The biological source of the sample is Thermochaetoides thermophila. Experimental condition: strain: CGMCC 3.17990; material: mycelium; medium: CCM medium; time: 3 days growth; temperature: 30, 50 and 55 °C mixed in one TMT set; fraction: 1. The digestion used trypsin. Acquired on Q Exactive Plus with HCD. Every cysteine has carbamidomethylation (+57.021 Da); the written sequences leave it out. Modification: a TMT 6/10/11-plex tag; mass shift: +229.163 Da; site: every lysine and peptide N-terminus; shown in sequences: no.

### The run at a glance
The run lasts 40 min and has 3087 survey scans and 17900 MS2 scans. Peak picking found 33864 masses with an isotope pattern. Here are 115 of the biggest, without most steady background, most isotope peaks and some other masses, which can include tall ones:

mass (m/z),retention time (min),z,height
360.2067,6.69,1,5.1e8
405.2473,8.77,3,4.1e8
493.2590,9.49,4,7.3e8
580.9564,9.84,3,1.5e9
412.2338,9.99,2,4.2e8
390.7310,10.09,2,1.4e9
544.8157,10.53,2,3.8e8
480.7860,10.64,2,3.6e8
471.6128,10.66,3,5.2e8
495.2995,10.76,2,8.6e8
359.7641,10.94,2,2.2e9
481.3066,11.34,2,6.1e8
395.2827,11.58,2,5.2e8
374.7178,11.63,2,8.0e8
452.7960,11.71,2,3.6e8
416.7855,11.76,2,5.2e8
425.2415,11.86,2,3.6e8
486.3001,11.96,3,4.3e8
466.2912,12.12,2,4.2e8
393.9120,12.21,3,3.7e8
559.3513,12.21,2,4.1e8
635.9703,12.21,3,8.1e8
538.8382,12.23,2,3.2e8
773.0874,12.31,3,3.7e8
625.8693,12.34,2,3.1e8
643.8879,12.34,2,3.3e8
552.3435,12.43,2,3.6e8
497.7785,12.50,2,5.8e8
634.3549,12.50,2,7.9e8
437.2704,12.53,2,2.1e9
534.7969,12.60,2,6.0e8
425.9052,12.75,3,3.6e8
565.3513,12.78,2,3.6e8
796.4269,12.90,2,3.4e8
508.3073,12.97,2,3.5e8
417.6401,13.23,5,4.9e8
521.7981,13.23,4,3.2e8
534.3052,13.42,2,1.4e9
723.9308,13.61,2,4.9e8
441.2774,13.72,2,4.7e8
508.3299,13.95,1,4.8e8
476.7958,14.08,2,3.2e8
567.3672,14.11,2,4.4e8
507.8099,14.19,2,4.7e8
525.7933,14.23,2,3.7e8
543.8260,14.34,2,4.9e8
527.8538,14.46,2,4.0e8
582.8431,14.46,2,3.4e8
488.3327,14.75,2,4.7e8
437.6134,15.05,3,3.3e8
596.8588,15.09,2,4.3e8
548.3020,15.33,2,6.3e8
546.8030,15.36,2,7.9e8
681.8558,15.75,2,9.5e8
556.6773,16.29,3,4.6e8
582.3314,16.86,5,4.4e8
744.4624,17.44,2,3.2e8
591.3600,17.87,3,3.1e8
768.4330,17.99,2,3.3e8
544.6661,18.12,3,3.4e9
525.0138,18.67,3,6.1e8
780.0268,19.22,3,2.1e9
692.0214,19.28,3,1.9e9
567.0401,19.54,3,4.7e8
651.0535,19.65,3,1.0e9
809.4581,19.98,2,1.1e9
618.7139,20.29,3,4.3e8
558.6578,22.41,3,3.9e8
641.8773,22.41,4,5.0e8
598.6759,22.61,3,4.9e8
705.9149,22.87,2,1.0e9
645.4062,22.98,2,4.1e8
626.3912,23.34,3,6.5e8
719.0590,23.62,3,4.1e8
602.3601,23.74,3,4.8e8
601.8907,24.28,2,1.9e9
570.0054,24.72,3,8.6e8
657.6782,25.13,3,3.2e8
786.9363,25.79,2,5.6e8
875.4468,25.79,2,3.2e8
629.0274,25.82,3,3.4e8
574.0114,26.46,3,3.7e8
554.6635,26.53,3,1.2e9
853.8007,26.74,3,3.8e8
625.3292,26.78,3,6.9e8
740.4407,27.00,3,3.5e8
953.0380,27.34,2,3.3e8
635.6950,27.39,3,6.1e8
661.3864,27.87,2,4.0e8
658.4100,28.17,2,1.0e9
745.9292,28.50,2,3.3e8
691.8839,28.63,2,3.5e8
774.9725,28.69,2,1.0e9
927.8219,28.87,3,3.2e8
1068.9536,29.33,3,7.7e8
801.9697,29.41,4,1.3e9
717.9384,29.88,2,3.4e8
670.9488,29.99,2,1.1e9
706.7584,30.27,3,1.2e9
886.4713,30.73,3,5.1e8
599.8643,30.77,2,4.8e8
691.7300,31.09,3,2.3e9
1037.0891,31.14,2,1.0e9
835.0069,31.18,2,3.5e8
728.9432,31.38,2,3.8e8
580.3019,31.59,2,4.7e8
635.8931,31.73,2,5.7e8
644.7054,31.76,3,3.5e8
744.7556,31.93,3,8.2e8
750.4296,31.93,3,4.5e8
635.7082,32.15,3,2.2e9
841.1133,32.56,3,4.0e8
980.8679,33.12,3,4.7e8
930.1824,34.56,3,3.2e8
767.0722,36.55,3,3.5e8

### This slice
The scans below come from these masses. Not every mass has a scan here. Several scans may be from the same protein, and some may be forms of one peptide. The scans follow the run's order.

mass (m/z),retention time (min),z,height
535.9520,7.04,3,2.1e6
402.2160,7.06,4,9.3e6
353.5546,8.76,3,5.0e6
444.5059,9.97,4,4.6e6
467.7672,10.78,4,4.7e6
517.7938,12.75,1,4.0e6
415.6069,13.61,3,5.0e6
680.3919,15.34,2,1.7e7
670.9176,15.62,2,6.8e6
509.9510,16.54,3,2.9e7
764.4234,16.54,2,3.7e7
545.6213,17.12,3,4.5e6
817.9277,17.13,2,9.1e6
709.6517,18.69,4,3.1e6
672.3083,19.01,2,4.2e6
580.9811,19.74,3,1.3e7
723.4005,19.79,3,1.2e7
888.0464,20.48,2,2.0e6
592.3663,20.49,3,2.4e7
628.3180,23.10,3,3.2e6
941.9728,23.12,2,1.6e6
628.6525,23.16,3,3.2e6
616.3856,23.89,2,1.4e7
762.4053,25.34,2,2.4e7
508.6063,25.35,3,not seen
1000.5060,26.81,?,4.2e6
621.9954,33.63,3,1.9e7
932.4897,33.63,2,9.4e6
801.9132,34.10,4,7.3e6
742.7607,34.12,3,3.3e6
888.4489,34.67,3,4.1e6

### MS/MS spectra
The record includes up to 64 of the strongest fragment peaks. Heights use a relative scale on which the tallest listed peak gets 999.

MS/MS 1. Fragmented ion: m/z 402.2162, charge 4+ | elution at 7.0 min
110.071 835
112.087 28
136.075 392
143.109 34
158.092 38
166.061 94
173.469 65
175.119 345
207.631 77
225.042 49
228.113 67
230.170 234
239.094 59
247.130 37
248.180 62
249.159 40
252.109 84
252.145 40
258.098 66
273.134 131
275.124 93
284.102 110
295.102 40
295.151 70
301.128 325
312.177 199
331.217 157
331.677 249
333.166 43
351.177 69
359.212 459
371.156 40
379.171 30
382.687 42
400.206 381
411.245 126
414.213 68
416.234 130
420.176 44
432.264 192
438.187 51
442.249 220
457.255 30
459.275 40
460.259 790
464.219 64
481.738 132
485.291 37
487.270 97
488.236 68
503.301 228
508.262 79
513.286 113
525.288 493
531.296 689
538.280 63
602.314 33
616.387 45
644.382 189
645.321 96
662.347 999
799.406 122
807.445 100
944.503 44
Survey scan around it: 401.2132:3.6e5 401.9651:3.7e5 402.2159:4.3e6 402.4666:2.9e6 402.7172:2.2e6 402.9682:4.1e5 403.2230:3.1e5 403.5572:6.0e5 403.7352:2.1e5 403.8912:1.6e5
Peptide matches:
1) ETALYHHNVHR [very high, 99%]
Peak identities:
mz,ion
110.071,imm. H
112.087,imm. R-NH3
136.075,imm. Y
158.092,y1-NH3
175.119,y1
230.170,whole tag
247.130,internal-HH-CO
252.109,internal-HN
273.134,internal-YH-CO
275.124,internal-HH
295.151,y2-NH3
301.128,internal-YH
312.177,y2
331.217,a1
331.677,y5^2
351.177,internal-HNV
359.212,b1
400.206,y6^2
411.245,y3
414.213,internal-LYH
432.264,a2
438.187,internal-YHH
442.249,b2-H2O
460.259,b2
481.738,y7^2
488.236,internal-HHNV
503.301,a3
508.262,y4-NH3
513.286,b3-H2O
525.288,y4
531.296,b3
538.280,y8^2
616.387,a4
644.382,b4
645.321,y5-NH3
662.347,y5
799.406,y6
807.445,b5
944.503,b6

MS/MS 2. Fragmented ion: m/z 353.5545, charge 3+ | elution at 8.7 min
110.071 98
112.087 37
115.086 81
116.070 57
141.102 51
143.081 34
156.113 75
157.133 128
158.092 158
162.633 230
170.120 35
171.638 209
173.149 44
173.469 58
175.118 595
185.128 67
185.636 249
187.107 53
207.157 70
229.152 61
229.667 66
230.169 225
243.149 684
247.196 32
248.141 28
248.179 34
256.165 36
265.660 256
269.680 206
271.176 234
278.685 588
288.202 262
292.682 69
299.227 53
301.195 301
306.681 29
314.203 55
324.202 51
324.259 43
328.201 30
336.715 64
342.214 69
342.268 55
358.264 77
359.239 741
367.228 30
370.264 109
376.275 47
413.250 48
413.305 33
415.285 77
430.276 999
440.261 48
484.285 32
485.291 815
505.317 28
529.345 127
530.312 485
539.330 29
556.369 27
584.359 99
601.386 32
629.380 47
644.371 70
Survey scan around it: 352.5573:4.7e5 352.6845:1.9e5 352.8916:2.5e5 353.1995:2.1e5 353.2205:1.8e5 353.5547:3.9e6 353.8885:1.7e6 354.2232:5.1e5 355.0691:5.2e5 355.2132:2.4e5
Peptide matches: unknown

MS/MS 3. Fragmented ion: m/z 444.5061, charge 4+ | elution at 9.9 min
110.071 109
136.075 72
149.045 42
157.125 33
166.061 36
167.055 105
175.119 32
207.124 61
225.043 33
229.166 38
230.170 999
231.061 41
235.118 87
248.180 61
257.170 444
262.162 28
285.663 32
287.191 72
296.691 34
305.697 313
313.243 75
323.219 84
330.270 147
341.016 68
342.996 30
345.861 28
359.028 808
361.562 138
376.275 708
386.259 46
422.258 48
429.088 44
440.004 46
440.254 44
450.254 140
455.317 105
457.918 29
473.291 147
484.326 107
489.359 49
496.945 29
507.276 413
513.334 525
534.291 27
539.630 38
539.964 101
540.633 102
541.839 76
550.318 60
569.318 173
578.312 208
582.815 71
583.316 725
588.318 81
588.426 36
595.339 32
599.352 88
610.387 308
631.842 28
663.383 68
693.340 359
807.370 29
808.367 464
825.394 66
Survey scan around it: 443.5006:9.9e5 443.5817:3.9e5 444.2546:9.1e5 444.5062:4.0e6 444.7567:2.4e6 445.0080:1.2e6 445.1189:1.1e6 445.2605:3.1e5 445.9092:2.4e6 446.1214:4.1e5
Peptide matches:
1) GYGADDKPHK [very high, 99%]
Peak identities:
mz,ion
110.071,imm. H
136.075,imm. Y
207.124,internal-PH-CO
230.170,whole tag
231.061,internal-DD
235.118,internal-PH
257.170,y2^2
287.191,b1
305.697,y3^2
323.219,y4^3
361.562,y5^3
376.275,y1
422.258,a2
440.004,parent-H2O^4
440.254,parent-NH3^4
450.254,b2
455.317,internal-KP
473.291,internal-DK
484.326,y4^2
496.945,y9^3
507.276,b3
513.334,y2
541.839,y5^2
550.318,a4
578.312,b4
583.316,b7^2
588.318,internal-DDK
599.352,y6^2
610.387,y3
631.842,b8^2
663.383,y8^2
693.340,b5
808.367,b6

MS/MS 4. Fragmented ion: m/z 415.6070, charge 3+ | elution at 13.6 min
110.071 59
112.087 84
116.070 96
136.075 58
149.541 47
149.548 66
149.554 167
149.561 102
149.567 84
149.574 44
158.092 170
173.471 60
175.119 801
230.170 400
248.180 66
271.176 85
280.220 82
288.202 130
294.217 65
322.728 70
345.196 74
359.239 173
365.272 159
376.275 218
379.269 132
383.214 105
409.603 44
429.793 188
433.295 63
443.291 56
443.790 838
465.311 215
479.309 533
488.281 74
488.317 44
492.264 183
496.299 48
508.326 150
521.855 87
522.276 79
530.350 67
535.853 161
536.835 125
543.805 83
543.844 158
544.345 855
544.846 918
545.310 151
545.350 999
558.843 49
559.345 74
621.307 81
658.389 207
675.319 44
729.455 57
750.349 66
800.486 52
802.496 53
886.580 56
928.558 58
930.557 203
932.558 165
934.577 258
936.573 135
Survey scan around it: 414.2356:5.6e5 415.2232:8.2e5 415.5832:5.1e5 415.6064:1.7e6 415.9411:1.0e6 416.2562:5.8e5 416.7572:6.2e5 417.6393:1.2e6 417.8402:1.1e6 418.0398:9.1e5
Peptide matches:
1) KGIEALR [very high, 99%]
Peak identities:
mz,ion
112.087,imm. R-NH3
158.092,y1-NH3
175.119,y1
230.170,whole tag
271.176,y2-NH3
288.202,y2
294.217,b1^2
322.728,b2^2
359.239,y3
379.269,b3^2
409.603,parent-H2O^3
443.790,b4^2
479.309,b5^2
488.281,y4
535.853,b6^2
658.389,y6
886.580,b4

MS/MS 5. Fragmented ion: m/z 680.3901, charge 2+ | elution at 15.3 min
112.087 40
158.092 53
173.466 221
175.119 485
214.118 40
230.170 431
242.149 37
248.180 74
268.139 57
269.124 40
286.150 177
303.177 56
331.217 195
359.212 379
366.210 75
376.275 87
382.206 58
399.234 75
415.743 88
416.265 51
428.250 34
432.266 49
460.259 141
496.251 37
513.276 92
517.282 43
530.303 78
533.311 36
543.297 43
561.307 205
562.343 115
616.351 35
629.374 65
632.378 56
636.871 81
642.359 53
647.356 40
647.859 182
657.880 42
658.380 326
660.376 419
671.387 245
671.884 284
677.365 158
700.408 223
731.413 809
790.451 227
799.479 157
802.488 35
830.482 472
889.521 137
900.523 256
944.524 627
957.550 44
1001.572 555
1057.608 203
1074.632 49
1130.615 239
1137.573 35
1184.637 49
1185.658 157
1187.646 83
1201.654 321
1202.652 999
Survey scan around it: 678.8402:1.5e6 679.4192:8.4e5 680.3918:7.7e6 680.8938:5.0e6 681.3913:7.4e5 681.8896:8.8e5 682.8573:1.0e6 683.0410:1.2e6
Peptide matches:
1) ETTVAVNLQR [very high, 99%]
Peak identities:
mz,ion
112.087,imm. R-NH3
158.092,y1-NH3
175.119,y1
214.118,internal-VN
230.170,whole tag
242.149,internal-LQ
286.150,y2-NH3
303.177,y2
331.217,a1
359.212,b1
399.234,y3-NH3
416.265,y3
432.266,a2
460.259,b2
513.276,y4-NH3
530.303,y4
533.311,a3
543.297,b3-H2O
561.307,b3
629.374,y5
632.378,a4
642.359,b4-H2O
660.376,b4
671.387,parent-H2O^2
671.884,parent-NH3^2
700.408,y6
731.413,b5
799.479,y7
802.488,a6
830.482,b6
900.523,y8
944.524,b7
1001.572,y9
1057.608,b8
1185.658,b9

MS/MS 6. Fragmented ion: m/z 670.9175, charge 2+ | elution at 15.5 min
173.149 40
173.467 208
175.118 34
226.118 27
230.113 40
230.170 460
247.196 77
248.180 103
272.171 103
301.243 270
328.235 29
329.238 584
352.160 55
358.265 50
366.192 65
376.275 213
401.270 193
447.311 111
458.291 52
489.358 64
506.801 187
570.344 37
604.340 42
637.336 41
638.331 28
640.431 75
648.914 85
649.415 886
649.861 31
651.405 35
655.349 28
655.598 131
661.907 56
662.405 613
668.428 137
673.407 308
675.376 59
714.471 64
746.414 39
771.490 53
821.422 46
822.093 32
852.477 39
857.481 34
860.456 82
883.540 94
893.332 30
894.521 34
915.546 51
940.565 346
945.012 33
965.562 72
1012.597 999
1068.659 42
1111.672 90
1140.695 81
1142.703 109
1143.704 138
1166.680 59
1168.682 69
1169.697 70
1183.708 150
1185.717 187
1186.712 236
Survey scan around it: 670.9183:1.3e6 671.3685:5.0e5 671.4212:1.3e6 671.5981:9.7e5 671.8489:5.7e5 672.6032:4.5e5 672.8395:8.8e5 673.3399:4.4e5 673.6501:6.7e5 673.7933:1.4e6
Peptide matches:
1) VPGSGPQIK [very high, 99%]
Peak identities:
mz,ion
230.170,whole tag
301.243,a1
329.238,b1
358.265,y1-H2O
376.275,y1
489.358,y2
506.801,y8^2
570.344,b4
661.907,parent-H2O^2
662.405,parent-NH3^2
714.471,y4
771.490,y5
852.477,b7
915.546,y7
965.562,b8
1012.597,y8

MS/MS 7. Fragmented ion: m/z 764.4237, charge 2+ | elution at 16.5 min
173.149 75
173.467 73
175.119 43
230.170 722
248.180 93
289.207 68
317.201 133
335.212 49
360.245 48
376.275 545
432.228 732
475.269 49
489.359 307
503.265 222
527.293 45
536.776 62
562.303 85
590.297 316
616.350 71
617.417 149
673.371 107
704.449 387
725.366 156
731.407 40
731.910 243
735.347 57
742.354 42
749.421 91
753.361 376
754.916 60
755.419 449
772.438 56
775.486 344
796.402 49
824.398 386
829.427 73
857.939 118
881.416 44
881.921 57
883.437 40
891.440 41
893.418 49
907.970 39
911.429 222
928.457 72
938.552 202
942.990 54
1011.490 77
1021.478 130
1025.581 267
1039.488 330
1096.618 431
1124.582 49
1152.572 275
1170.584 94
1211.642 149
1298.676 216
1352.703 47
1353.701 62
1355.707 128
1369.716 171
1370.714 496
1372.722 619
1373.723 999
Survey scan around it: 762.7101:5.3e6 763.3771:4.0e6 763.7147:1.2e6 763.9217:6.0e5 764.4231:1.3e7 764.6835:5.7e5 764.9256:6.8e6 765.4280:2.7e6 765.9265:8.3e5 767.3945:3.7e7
Peptide matches:
1) SDASYASQLK [very high, 99%]
Peak identities:
mz,ion
230.170,whole tag
289.207,a1
317.201,b1
376.275,y1
432.228,b2
475.269,a3
489.359,y2
503.265,b3
562.303,a4
590.297,b4
617.417,y3
704.449,y4
725.366,a5
735.347,b5-H2O
753.361,b5
755.419,parent-H2O^2
775.486,y5
796.402,a6
824.398,b6
883.437,a7
893.418,b7-H2O
911.429,b7
938.552,y6
1011.490,a8
1021.478,b8-H2O
1025.581,y7
1039.488,b8
1096.618,y8
1124.582,a9
1152.572,b9
1211.642,y9

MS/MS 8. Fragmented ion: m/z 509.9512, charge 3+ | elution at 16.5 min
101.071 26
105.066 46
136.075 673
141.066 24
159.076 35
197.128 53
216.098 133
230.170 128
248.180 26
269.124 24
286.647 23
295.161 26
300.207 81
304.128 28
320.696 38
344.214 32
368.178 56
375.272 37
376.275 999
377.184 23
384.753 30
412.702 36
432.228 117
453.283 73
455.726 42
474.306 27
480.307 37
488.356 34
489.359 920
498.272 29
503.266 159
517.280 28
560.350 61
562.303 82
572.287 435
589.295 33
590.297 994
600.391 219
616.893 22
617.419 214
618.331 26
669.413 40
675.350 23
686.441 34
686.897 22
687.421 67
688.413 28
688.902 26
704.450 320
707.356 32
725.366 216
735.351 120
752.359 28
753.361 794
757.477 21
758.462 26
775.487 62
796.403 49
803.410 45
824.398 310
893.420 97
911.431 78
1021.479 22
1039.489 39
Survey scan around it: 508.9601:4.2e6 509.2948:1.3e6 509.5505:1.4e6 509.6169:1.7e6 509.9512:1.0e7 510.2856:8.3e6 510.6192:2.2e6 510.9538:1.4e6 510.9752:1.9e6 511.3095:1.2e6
The same neutral mass as scan 7, at another charge and at about the same time. Shared peaks include scan 7's b6, b7, b8, y1, y2, y3, y4 and y5.
Peptide matches:
1) SDASYASQLK [very high, 99%]
Peak identities:
mz,ion
101.071,imm. Q
136.075,imm. Y
141.066,internal-AS-H2O
159.076,internal-AS
216.098,internal-SQ
230.170,whole tag
344.214,y4-NH3^2
376.275,y1
432.228,b2
489.359,y2
503.266,b3
562.303,a4
572.287,b4-H2O
590.297,b4
600.391,y3-NH3
617.419,y3
686.441,y4-H2O
687.421,y4-NH3
704.450,y4
725.366,a5
735.351,b5-H2O
753.361,b5
757.477,y5-H2O
758.462,y5-NH3
775.487,y5
796.403,a6
824.398,b6
893.420,b7-H2O
911.431,b7
1021.479,b8-H2O
1039.489,b8

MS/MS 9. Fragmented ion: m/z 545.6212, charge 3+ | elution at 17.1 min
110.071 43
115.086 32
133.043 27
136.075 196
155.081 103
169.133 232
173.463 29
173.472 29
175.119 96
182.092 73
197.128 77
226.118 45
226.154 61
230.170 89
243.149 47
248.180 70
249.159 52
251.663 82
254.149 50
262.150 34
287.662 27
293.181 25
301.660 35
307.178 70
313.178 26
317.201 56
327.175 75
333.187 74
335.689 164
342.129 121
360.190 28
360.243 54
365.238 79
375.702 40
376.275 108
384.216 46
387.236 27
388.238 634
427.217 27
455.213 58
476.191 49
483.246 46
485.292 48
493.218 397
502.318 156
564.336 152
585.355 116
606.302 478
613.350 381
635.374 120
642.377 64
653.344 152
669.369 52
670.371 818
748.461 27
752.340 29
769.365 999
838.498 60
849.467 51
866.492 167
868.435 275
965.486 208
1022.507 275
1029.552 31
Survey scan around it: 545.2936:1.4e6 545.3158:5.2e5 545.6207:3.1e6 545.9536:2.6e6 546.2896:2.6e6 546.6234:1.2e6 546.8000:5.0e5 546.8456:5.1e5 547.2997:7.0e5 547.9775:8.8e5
Peptide matches:
1) SAPQGPVYLCASR [very high, 99%]
Peak identities:
mz,ion
133.043,imm. C(cam)
136.075,imm. Y
155.081,internal-GP
169.133,internal-PV-CO
175.119,y1
197.128,internal-PV
226.118,internal-PQ
230.170,whole tag
254.149,internal-GPV
262.150,y2
317.201,b1
333.187,y3
360.190,internal-PVY
360.243,a2
388.238,b2
476.191,y4-NH3
483.246,y8^2
485.292,b3
493.218,y4
585.355,a4
606.302,y5
613.350,b4
642.377,a5
653.344,b5-NH3
670.371,b5
752.340,y6-NH3
769.365,y6
838.498,a7
849.467,b7-NH3
866.492,b7
868.435,y7
965.486,y8
1022.507,y9
1029.552,b8

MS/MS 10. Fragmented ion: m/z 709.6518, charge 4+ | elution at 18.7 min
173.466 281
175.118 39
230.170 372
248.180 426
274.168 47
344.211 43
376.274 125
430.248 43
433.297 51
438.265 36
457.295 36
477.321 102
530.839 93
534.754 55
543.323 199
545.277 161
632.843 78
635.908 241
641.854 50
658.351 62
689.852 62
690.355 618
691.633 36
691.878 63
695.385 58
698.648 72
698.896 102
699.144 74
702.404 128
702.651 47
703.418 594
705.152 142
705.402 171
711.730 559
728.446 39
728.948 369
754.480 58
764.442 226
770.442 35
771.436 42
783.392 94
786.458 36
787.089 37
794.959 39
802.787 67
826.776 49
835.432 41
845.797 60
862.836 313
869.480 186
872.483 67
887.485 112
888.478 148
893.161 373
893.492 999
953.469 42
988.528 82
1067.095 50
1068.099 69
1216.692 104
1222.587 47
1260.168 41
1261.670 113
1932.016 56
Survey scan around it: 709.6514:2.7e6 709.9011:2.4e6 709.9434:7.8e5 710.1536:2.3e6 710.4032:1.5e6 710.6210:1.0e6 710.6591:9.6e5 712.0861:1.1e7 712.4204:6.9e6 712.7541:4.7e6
Peptide matches:
1) AEDSSTSKDWPLKPETK [very high, 99%]
Peak identities:
mz,ion
230.170,whole tag
376.274,y1
430.248,b2
477.321,y2
530.839,y5^2
545.277,b3
632.843,b8^2
635.908,y7^2
690.355,b9^2
703.418,y4
705.152,parent-H2O^4
705.402,parent-NH3^4
711.730,b13^3
728.948,y8^2
754.480,internal-WPLK
764.442,y14^3
783.392,b10^2
786.458,y9^2
787.089,b15^3
802.787,y15^3
845.797,y16^3
1067.095,b13^2

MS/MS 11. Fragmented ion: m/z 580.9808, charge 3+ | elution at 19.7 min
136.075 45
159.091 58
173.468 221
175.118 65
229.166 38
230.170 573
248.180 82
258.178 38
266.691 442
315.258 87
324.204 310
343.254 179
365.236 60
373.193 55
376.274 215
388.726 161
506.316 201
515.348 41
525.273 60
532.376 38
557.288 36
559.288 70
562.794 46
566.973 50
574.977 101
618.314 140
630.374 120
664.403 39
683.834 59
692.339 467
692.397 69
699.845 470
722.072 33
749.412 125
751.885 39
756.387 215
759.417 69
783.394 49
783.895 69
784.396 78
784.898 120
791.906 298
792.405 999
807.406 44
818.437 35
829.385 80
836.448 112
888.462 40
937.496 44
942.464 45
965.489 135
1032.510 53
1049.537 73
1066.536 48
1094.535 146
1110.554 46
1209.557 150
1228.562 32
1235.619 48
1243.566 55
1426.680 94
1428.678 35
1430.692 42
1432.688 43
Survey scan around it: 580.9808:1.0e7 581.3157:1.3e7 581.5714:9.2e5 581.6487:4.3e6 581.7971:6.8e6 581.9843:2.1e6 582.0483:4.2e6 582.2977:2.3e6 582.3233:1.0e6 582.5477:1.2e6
Peptide matches:
1) LYWGSEEDRK [very high, 99%]
Peak identities:
mz,ion
136.075,imm. Y
159.091,imm. W
230.170,whole tag
258.178,y2-NH3^2
266.691,y2^2
315.258,a1
324.204,y3^2
343.254,b1
376.274,y1
388.726,y4^2
506.316,b2
515.348,y2-NH3
525.273,y7^2
532.376,y2
574.977,parent-H2O^3
618.314,y8^2
630.374,y3-NH3
664.403,a3
692.397,b3
699.845,y9^2
749.412,b4
759.417,y4-NH3
818.437,b5-H2O
836.448,b5
888.462,y5-NH3
937.496,a6
965.489,b6
1032.510,y7-NH3
1049.537,y7
1066.536,a7
1094.535,b7
1209.557,b8
1235.619,y8

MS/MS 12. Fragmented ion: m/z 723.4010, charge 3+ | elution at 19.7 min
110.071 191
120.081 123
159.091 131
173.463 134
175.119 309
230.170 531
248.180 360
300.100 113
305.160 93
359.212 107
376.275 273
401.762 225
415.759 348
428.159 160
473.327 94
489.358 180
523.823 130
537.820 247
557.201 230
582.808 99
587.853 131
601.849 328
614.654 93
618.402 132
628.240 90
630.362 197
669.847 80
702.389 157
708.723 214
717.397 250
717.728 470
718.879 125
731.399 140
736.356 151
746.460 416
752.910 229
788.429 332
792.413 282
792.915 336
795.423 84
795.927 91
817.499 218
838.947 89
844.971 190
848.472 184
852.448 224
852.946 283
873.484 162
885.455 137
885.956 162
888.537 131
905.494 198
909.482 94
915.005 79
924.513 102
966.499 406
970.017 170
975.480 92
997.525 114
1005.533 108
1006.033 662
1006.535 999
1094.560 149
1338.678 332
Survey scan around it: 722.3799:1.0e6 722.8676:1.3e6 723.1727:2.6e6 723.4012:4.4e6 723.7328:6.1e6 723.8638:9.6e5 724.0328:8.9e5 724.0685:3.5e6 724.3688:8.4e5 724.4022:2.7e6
Peptide matches:
1) ENKPFQGGSTALGTFR [very high, 99%]
Peak identities:
mz,ion
120.081,imm. F
175.119,y1
230.170,whole tag
305.160,y2-NH3
359.212,b1
415.759,b3^2
537.820,b5^2
601.849,b6^2
630.362,b7^2
669.847,y13^2
702.389,b9^2
717.397,parent-H2O^3
717.728,parent-NH3^3
752.910,b10^2
788.429,b11^2
844.971,b12^2
848.472,y14^2
852.448,y8
873.484,b13^2
905.494,y15^2
909.482,y9
915.005,b14-H2O^2
966.499,y10
1094.560,y11
1338.678,y13

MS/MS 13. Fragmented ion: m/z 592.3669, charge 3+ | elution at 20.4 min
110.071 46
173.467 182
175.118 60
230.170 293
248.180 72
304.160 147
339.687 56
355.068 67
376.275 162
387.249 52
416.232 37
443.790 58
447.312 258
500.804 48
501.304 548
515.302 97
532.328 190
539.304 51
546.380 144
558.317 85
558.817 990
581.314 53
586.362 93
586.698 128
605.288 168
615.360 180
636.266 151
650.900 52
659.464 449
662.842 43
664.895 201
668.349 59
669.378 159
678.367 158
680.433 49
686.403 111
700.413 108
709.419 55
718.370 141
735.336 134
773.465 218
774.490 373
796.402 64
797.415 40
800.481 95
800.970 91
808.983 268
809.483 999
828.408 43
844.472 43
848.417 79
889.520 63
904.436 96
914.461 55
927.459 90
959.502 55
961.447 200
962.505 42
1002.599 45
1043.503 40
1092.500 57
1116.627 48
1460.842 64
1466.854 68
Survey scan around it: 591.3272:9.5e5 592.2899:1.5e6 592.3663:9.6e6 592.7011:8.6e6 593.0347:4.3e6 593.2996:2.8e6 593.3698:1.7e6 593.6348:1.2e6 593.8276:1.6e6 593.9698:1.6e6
Peptide matches:
1) GEKLDDLVAK [very high, 99%]
Peak identities:
mz,ion
230.170,whole tag
376.275,y1
387.249,b3^2
416.232,b2
443.790,b4^2
447.312,y2
501.304,b5^2
546.380,y3
558.817,b6^2
586.362,parent-H2O^3
586.698,parent-H2O^3 iso1
615.360,b7^2
659.464,y4
664.895,b8^2
680.433,y8^2
700.413,b9^2
774.490,y5
889.520,y6
1002.599,y7
1116.627,b6

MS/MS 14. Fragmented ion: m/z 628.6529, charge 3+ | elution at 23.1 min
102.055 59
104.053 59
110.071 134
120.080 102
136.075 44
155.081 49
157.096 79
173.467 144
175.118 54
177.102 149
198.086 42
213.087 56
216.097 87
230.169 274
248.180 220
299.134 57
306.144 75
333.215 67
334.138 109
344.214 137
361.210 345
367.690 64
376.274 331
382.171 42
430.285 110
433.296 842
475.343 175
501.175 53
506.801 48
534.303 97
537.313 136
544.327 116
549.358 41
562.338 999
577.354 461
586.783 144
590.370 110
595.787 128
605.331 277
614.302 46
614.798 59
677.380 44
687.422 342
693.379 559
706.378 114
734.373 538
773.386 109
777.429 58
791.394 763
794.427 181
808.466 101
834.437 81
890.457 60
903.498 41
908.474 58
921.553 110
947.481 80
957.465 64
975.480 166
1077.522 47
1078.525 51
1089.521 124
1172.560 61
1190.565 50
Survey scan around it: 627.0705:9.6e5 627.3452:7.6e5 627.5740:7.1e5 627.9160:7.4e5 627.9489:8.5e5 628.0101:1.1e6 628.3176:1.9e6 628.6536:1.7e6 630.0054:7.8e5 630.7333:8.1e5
Peptide matches:
1) MPFEGPSNTMEGK as its M+1 isotope [very high, 99%]
Peak identities:
mz,ion
102.055,imm. E
104.053,imm. M
120.080,imm. F
155.081,internal-GP
198.086,internal-NT-H2O
216.097,internal-NT
230.169,whole tag
299.134,internal-PSN
333.215,a1
334.138,internal-FEG
361.210,b1
376.274,y1
433.296,y2
544.327,y3-H2O
562.338,y3
605.331,b3
693.379,y4
706.378,a4
734.373,b4
773.386,b5-H2O
791.394,b5
794.427,y5
890.457,y6-H2O
908.474,y6
947.481,a7
957.465,b7-H2O
975.480,b7
1089.521,b8
1172.560,b9-H2O
1190.565,b9

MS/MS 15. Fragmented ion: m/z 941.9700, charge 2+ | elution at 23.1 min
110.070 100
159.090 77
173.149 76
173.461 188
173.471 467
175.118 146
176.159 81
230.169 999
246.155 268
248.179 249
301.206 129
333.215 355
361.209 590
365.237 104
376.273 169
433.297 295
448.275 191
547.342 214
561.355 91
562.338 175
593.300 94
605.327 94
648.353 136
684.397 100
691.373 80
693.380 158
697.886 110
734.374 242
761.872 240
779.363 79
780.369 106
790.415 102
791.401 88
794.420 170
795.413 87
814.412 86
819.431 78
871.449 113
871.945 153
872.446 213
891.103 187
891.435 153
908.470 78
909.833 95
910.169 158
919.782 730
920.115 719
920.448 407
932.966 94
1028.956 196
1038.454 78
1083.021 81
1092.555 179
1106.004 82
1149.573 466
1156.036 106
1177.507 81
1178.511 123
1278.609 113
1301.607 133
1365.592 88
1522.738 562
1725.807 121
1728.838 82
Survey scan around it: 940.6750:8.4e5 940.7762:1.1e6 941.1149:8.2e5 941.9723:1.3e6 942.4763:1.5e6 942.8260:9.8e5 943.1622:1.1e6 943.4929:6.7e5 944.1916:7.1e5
Peptide matches:
1) MPFEGPSNTMEGK [very high, 99%]
Peak identities:
mz,ion
230.169,whole tag
333.215,a1
361.209,b1
376.273,y1
433.297,y2
562.338,y3
605.327,b3
693.380,y4
734.374,b4
761.872,y12^2
791.401,b5
794.420,y5
891.435,y6-NH3
908.470,y6
932.966,parent-H2O^2
1092.555,y8
1149.573,y9
1278.609,y10
1522.738,y12

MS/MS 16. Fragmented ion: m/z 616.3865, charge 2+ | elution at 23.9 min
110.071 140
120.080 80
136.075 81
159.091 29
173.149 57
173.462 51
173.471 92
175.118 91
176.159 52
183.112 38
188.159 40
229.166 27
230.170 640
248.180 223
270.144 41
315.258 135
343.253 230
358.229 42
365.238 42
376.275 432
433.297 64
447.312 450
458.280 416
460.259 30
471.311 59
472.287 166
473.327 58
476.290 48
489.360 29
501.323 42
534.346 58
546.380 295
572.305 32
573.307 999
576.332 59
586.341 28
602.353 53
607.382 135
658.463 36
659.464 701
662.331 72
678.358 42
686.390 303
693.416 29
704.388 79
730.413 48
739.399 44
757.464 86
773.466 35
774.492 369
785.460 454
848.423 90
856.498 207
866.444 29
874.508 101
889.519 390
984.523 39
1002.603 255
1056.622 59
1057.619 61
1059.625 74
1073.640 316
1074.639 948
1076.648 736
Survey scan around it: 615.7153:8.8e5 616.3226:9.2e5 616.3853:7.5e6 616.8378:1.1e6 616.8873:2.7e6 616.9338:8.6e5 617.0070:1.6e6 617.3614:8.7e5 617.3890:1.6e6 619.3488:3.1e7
Against scan 13, this peptide measures about 543.32 Da lighter. Shared peaks include that scan's y1, y2, y3, y4, y5 and y6. Moved by the same mass: that scan's b6 to 573.307 (b3 here).
Peptide matches:
1) LDDLVAK [very high, 99%]
Peak identities:
mz,ion
230.170,whole tag
315.258,a1
343.253,b1
376.275,y1
447.312,y2
458.280,b2
546.380,y3
573.307,b3
607.382,parent-H2O^2
659.464,y4
686.390,b4
757.464,y5-NH3
774.492,y5
785.460,b5
856.498,b6
889.519,y6

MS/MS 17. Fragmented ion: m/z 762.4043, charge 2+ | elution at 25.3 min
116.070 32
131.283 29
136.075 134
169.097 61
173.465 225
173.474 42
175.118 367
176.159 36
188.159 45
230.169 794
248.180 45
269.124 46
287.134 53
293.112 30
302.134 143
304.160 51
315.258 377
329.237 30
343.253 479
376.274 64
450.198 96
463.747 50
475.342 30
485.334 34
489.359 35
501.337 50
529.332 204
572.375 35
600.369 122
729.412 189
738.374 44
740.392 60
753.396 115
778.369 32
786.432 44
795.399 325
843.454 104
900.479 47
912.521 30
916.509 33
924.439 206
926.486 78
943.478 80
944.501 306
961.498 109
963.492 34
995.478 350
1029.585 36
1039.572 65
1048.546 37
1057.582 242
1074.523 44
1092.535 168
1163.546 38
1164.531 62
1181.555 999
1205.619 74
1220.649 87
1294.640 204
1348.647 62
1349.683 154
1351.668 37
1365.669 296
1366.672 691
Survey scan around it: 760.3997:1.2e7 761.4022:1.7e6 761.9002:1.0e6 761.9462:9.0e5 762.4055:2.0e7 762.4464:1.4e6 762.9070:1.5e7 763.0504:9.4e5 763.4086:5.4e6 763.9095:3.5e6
Peptide matches:
1) IWAEGGTLYER [very high, 99%]
Peak identities:
mz,ion
136.075,imm. Y
175.118,y1
230.169,whole tag
287.134,y2-NH3
293.112,internal-YE
304.160,y2
315.258,a1
343.253,b1
450.198,y3-NH3
501.337,a2
529.332,b2
572.375,a3
600.369,b3
729.412,b4
738.374,y6
753.396,parent-H2O^2
778.369,y7-NH3
786.432,b5
795.399,y7
843.454,b6
916.509,a7
924.439,y8
926.486,b7-H2O
944.501,b7
995.478,y9
1029.585,a8
1039.572,b8-H2O
1057.582,b8
1163.546,y10-H2O
1164.531,y10-NH3
1181.555,y10
1220.649,b9
1349.683,b10

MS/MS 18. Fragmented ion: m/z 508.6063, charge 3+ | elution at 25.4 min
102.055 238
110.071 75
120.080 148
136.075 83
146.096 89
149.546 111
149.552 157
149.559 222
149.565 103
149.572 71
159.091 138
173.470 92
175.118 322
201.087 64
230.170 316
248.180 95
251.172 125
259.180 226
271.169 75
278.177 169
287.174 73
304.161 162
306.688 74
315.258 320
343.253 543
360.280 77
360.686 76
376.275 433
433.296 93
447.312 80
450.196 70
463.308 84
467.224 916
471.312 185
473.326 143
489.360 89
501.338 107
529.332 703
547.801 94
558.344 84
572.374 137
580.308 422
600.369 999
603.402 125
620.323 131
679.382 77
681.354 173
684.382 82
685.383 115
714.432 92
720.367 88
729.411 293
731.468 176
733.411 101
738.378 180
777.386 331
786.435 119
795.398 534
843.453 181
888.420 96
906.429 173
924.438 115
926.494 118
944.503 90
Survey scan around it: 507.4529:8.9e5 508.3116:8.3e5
Same neutral mass as scan 17, in a different charge state and at about the same time. Recurring here: that scan's b5, b6, b7, y1, y2, y6, y7 and y8.
Peptide matches:
1) IWAEGGTLYER [very high, 99%]
Peak identities:
mz,ion
102.055,imm. E
136.075,imm. Y
159.091,imm. W
175.118,y1
201.087,internal-AE
230.170,whole tag
304.161,y2
315.258,a1
343.253,b1
360.686,y6-H2O^2
450.196,y3-NH3
467.224,y3
501.338,a2
529.332,b2
572.374,a3
580.308,y4
600.369,b3
681.354,y5
720.367,y6-H2O
729.411,b4
738.378,y6
777.386,y7-H2O
786.435,b5
795.398,y7
843.453,b6
906.429,y8-H2O
924.438,y8
926.494,b7-H2O
944.503,b7

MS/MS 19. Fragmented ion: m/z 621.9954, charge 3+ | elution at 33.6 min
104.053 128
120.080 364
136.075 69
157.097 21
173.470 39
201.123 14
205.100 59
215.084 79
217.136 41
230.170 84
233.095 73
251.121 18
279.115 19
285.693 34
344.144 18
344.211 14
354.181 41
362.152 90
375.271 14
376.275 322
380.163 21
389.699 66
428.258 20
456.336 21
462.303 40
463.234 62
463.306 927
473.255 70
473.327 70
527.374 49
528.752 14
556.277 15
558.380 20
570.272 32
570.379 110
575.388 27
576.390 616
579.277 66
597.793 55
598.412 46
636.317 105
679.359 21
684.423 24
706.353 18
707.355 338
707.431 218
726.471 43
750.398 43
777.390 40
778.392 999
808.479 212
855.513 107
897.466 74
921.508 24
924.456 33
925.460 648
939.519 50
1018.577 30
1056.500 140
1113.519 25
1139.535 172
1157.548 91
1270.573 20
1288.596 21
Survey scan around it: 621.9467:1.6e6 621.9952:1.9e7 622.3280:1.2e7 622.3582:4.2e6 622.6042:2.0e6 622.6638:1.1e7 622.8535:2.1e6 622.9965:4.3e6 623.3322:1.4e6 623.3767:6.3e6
Peptide matches:
1) NEYAAFMTMISK [very high, 99%]
Peak identities:
mz,ion
104.053,imm. M
120.080,imm. F
136.075,imm. Y
201.123,internal-IS
205.100,internal-MT-CO
215.084,internal-MT-H2O
230.170,whole tag
233.095,internal-MT
251.121,internal-FM-CO
279.115,internal-FM
344.211,b1
362.152,internal-FMT-H2O
376.275,y1
380.163,internal-FMT
463.306,y2
473.255,b2
558.380,y3-H2O
576.390,y3
636.317,b3
679.359,a4
707.355,b4
707.431,y4
750.398,a5
778.392,b5
808.479,y5
897.466,a6
921.508,y6-H2O
925.460,b6
939.519,y6
1056.500,b7
1139.535,b8-H2O
1157.548,b8
1270.573,b9-H2O
1288.596,b9
Likely interfering peptide: IIAAQEYLLDDLSQNPPK, charge 4, m/z 622.35; its peaks: b2 456.336, y2 473.327, b3 527.374, y3 570.379, b4 598.412, y4 684.423, b5 726.471, b6 855.513, b7 1018.577

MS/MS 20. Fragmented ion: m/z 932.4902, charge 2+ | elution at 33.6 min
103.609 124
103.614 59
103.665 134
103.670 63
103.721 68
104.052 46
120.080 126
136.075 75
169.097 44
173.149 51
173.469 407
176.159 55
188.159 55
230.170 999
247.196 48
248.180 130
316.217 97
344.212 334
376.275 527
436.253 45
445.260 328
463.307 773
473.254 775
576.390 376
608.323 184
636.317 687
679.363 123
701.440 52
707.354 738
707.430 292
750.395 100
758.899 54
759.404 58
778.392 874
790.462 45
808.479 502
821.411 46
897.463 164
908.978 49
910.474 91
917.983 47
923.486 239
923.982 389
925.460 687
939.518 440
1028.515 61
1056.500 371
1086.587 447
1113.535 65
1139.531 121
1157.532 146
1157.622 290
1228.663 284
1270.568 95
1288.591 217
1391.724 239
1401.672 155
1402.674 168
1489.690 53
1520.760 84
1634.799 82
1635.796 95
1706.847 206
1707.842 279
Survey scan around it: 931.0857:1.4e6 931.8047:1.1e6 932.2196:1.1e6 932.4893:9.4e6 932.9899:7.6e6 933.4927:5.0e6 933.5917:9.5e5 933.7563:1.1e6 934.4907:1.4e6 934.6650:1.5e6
Same neutral mass as scan 19, in a different charge state and at about the same time. Shared peaks include that scan's b7, b9, y1, y2, y3, y4, y5 and y6.
Peptide matches:
1) NEYAAFMTMISK [very high, 99%]
Peak identities:
mz,ion
104.052,imm. M
120.080,imm. F
136.075,imm. Y
230.170,whole tag
316.217,a1
344.212,b1
376.275,y1
445.260,a2
463.307,y2
473.254,b2
576.390,y3
608.323,a3
636.317,b3
679.363,a4
707.354,b4
707.430,y4
750.395,a5
778.392,b5
790.462,y5-H2O
808.479,y5
897.463,a6
923.486,parent-H2O^2
923.982,parent-NH3^2
925.460,b6
939.518,y6
1056.500,b7
1086.587,y7
1139.531,b8-H2O
1157.622,y8
1228.663,y9
1270.568,b9-H2O
1288.591,b9
1391.724,y10
1401.672,b10
1402.674,b10 iso1
1520.760,y11

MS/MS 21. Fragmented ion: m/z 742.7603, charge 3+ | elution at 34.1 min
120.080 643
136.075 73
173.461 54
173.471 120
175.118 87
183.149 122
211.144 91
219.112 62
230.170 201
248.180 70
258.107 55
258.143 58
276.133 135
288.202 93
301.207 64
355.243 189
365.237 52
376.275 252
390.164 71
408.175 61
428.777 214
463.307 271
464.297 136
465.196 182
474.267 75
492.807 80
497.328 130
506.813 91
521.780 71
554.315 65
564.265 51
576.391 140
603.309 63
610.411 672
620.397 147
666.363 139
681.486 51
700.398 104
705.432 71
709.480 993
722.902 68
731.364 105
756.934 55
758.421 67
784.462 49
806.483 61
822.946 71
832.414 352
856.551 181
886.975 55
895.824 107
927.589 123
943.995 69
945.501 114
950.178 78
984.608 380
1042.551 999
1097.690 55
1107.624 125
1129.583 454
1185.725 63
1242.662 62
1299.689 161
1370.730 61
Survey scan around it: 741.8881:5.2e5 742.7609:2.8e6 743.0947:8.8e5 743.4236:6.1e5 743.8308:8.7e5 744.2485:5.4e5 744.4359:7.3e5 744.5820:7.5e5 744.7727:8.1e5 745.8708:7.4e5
Peptide matches:
1) APVLVFAGLSPITQEGELR [very high, 99%]
Peak identities:
mz,ion
120.080,imm. F
175.118,y1
183.149,internal-PI-CO
211.144,internal-PI
219.112,internal-FA
230.170,whole tag
258.107,internal-QE
258.143,internal-GLS
276.133,internal-FAG
288.202,y2
301.207,b1
474.267,y4
497.328,b3
521.780,y9^2
603.309,y5
610.411,b4
681.486,a5
709.480,b5
731.364,y6
832.414,y7
856.551,b6
927.589,b7
945.501,y8
984.608,b8
1042.551,y9
1097.690,b9
1129.583,y10
1242.662,y11
1299.689,y12
1370.730,y13

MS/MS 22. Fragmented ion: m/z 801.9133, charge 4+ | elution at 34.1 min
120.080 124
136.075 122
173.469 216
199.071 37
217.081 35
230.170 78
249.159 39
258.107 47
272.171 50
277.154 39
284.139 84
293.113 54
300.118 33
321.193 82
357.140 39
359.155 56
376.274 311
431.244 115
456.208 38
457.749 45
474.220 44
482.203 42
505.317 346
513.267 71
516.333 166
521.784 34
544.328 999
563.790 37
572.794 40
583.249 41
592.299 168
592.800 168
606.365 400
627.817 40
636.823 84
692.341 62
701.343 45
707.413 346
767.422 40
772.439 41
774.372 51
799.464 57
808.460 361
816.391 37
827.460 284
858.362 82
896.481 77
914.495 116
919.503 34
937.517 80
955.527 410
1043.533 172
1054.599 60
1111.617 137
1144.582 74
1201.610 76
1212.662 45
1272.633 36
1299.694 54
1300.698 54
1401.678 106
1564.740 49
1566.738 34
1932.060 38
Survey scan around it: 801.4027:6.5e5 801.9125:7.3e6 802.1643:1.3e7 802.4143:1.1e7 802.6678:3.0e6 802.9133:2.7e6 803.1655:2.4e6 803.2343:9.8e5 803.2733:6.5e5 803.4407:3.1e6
Peptide matches: not identified

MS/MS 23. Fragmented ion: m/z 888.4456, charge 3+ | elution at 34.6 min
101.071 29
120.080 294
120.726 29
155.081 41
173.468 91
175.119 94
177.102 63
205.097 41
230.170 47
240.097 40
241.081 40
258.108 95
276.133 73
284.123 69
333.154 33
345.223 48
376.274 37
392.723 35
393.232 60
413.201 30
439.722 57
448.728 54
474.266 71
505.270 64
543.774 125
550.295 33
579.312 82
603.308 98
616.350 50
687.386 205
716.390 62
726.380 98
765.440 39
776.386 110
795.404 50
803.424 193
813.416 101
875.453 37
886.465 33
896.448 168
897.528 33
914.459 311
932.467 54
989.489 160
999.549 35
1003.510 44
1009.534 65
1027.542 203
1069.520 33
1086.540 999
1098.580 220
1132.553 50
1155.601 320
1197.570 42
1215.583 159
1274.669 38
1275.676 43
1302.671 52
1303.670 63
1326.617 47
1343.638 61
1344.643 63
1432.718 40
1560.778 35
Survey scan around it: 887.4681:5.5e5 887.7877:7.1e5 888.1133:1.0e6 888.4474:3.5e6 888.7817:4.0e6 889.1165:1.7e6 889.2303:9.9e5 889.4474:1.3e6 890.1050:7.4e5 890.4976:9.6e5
Peptide matches:
1) AVSEAPLSDAFDVEQVGMWLNR [high, 90%]
Peak identities:
mz,ion
101.071,imm. Q
120.080,imm. F
175.119,y1
230.170,whole tag
616.350,b4
687.386,b5
776.386,y6
875.453,y7
897.528,b7
1003.510,y8
1132.553,y9
1432.718,b12

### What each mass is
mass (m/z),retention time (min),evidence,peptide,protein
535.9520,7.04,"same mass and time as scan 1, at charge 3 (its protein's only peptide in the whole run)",ETALYHHNVHR,SCP / tpx-1 / ag5 / PR-1 / sc7 family of extracellular domain-containing protein (G0S0R4) (rests on one peptide)
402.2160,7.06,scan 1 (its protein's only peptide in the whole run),ETALYHHNVHR,SCP / tpx-1 / ag5 / PR-1 / sc7 family of extracellular domain-containing protein (G0S0R4) (rests on one peptide)
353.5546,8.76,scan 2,no label,-
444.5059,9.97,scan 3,GYGADDKPHK,TeaA receptor TeaR (G0SH19)
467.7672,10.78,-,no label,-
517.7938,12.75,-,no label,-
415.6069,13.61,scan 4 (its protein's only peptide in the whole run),KGIEALR,Putative exocyst complex component sec3 protein (G0S8T7) (rests on one peptide)
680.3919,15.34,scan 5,ETTVAVNLQR,Small conjugating protein ligase-like protein (G0S0C2)
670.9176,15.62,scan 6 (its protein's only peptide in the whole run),VPGSGPQIK,GTPase-activator protein for rho-like GTPases-like protein (G0SCH7) (rests on one peptide)
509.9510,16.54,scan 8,SDASYASQLK,Putative thiamin pyrophosphate binding protein (G0S3I7)
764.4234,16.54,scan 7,SDASYASQLK,Putative thiamin pyrophosphate binding protein (G0S3I7)
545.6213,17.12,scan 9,SAPQGPVYLCASR,Putative thiamin pyrophosphate binding protein (G0S3I7)
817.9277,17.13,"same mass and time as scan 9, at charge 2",SAPQGPVYLCASR,Putative thiamin pyrophosphate binding protein (G0S3I7)
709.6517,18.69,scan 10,AEDSSTSKDWPLKPETK,TeaA receptor TeaR (G0SH19)
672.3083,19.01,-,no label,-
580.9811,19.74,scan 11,LYWGSEEDRK,Small conjugating protein ligase-like protein (G0S0C2)
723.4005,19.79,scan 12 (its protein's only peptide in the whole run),ENKPFQGGSTALGTFR,Aspartyl-tRNA synthetase-like protein (G0SF50) (rests on one peptide)
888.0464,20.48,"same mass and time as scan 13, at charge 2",GEKLDDLVAK,Synaptobrevin homolog YKT6 (G0S6C4)
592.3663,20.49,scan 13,GEKLDDLVAK,Synaptobrevin homolog YKT6 (G0S6C4)
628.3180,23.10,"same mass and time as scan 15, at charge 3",MPFEGPSNTMEGK,Small conjugating protein ligase-like protein (G0S0C2)
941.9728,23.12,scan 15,MPFEGPSNTMEGK,Small conjugating protein ligase-like protein (G0S0C2)
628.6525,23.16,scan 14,MPFEGPSNTMEGK as its M+1 isotope,Small conjugating protein ligase-like protein (G0S0C2)
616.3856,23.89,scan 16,LDDLVAK,Synaptobrevin homolog YKT6 (G0S6C4)
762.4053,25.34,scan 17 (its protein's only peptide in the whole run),IWAEGGTLYER,Reductase-like protein (G0SAD6) (rests on one peptide)
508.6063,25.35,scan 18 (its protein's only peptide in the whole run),IWAEGGTLYER,Reductase-like protein (G0SAD6) (rests on one peptide)
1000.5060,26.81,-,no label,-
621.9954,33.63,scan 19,NEYAAFMTMISK,Synaptobrevin homolog YKT6 (G0S6C4)
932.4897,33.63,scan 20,NEYAAFMTMISK,Synaptobrevin homolog YKT6 (G0S6C4)
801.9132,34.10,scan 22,no label,-
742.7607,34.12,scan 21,APVLVFAGLSPITQEGELR,Putative thiamin pyrophosphate binding protein (G0S3I7)
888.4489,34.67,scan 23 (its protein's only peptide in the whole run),AVSEAPLSDAFDVEQVGMWLNR,Putative lipoate-protein ligase A (G0S203) (rests on one peptide)

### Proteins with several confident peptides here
- Scans 3 and 10: 2 peptides of TeaA receptor TeaR (CTHT_0068370, G0SH19, Chaetomium thermophilum). These scans cover residues 34-43 and 420-436 of its 501 residues.
- Scans 5, 11, 14 and 15: 3 peptides of Small conjugating protein ligase-like protein (CTHT_0009500, G0S0C2, Chaetomium thermophilum). These scans cover residues 242-254, 289-298 and 420-429 of its 444 residues.
- Scans 7, 8, 9 and 21: 3 peptides of Putative thiamin pyrophosphate binding protein (CTHT_0021400, G0S3I7, Chaetomium thermophilum). These scans cover residues 208-226, 275-287 and 455-464 of its 699 residues.
- Scans 13, 16, 19 and 20: 3 peptides of Synaptobrevin homolog YKT6 (CTHT_0026260, G0S6C4, Chaetomium thermophilum). These scans cover residues 34-45 and 164-173 of its 198 residues.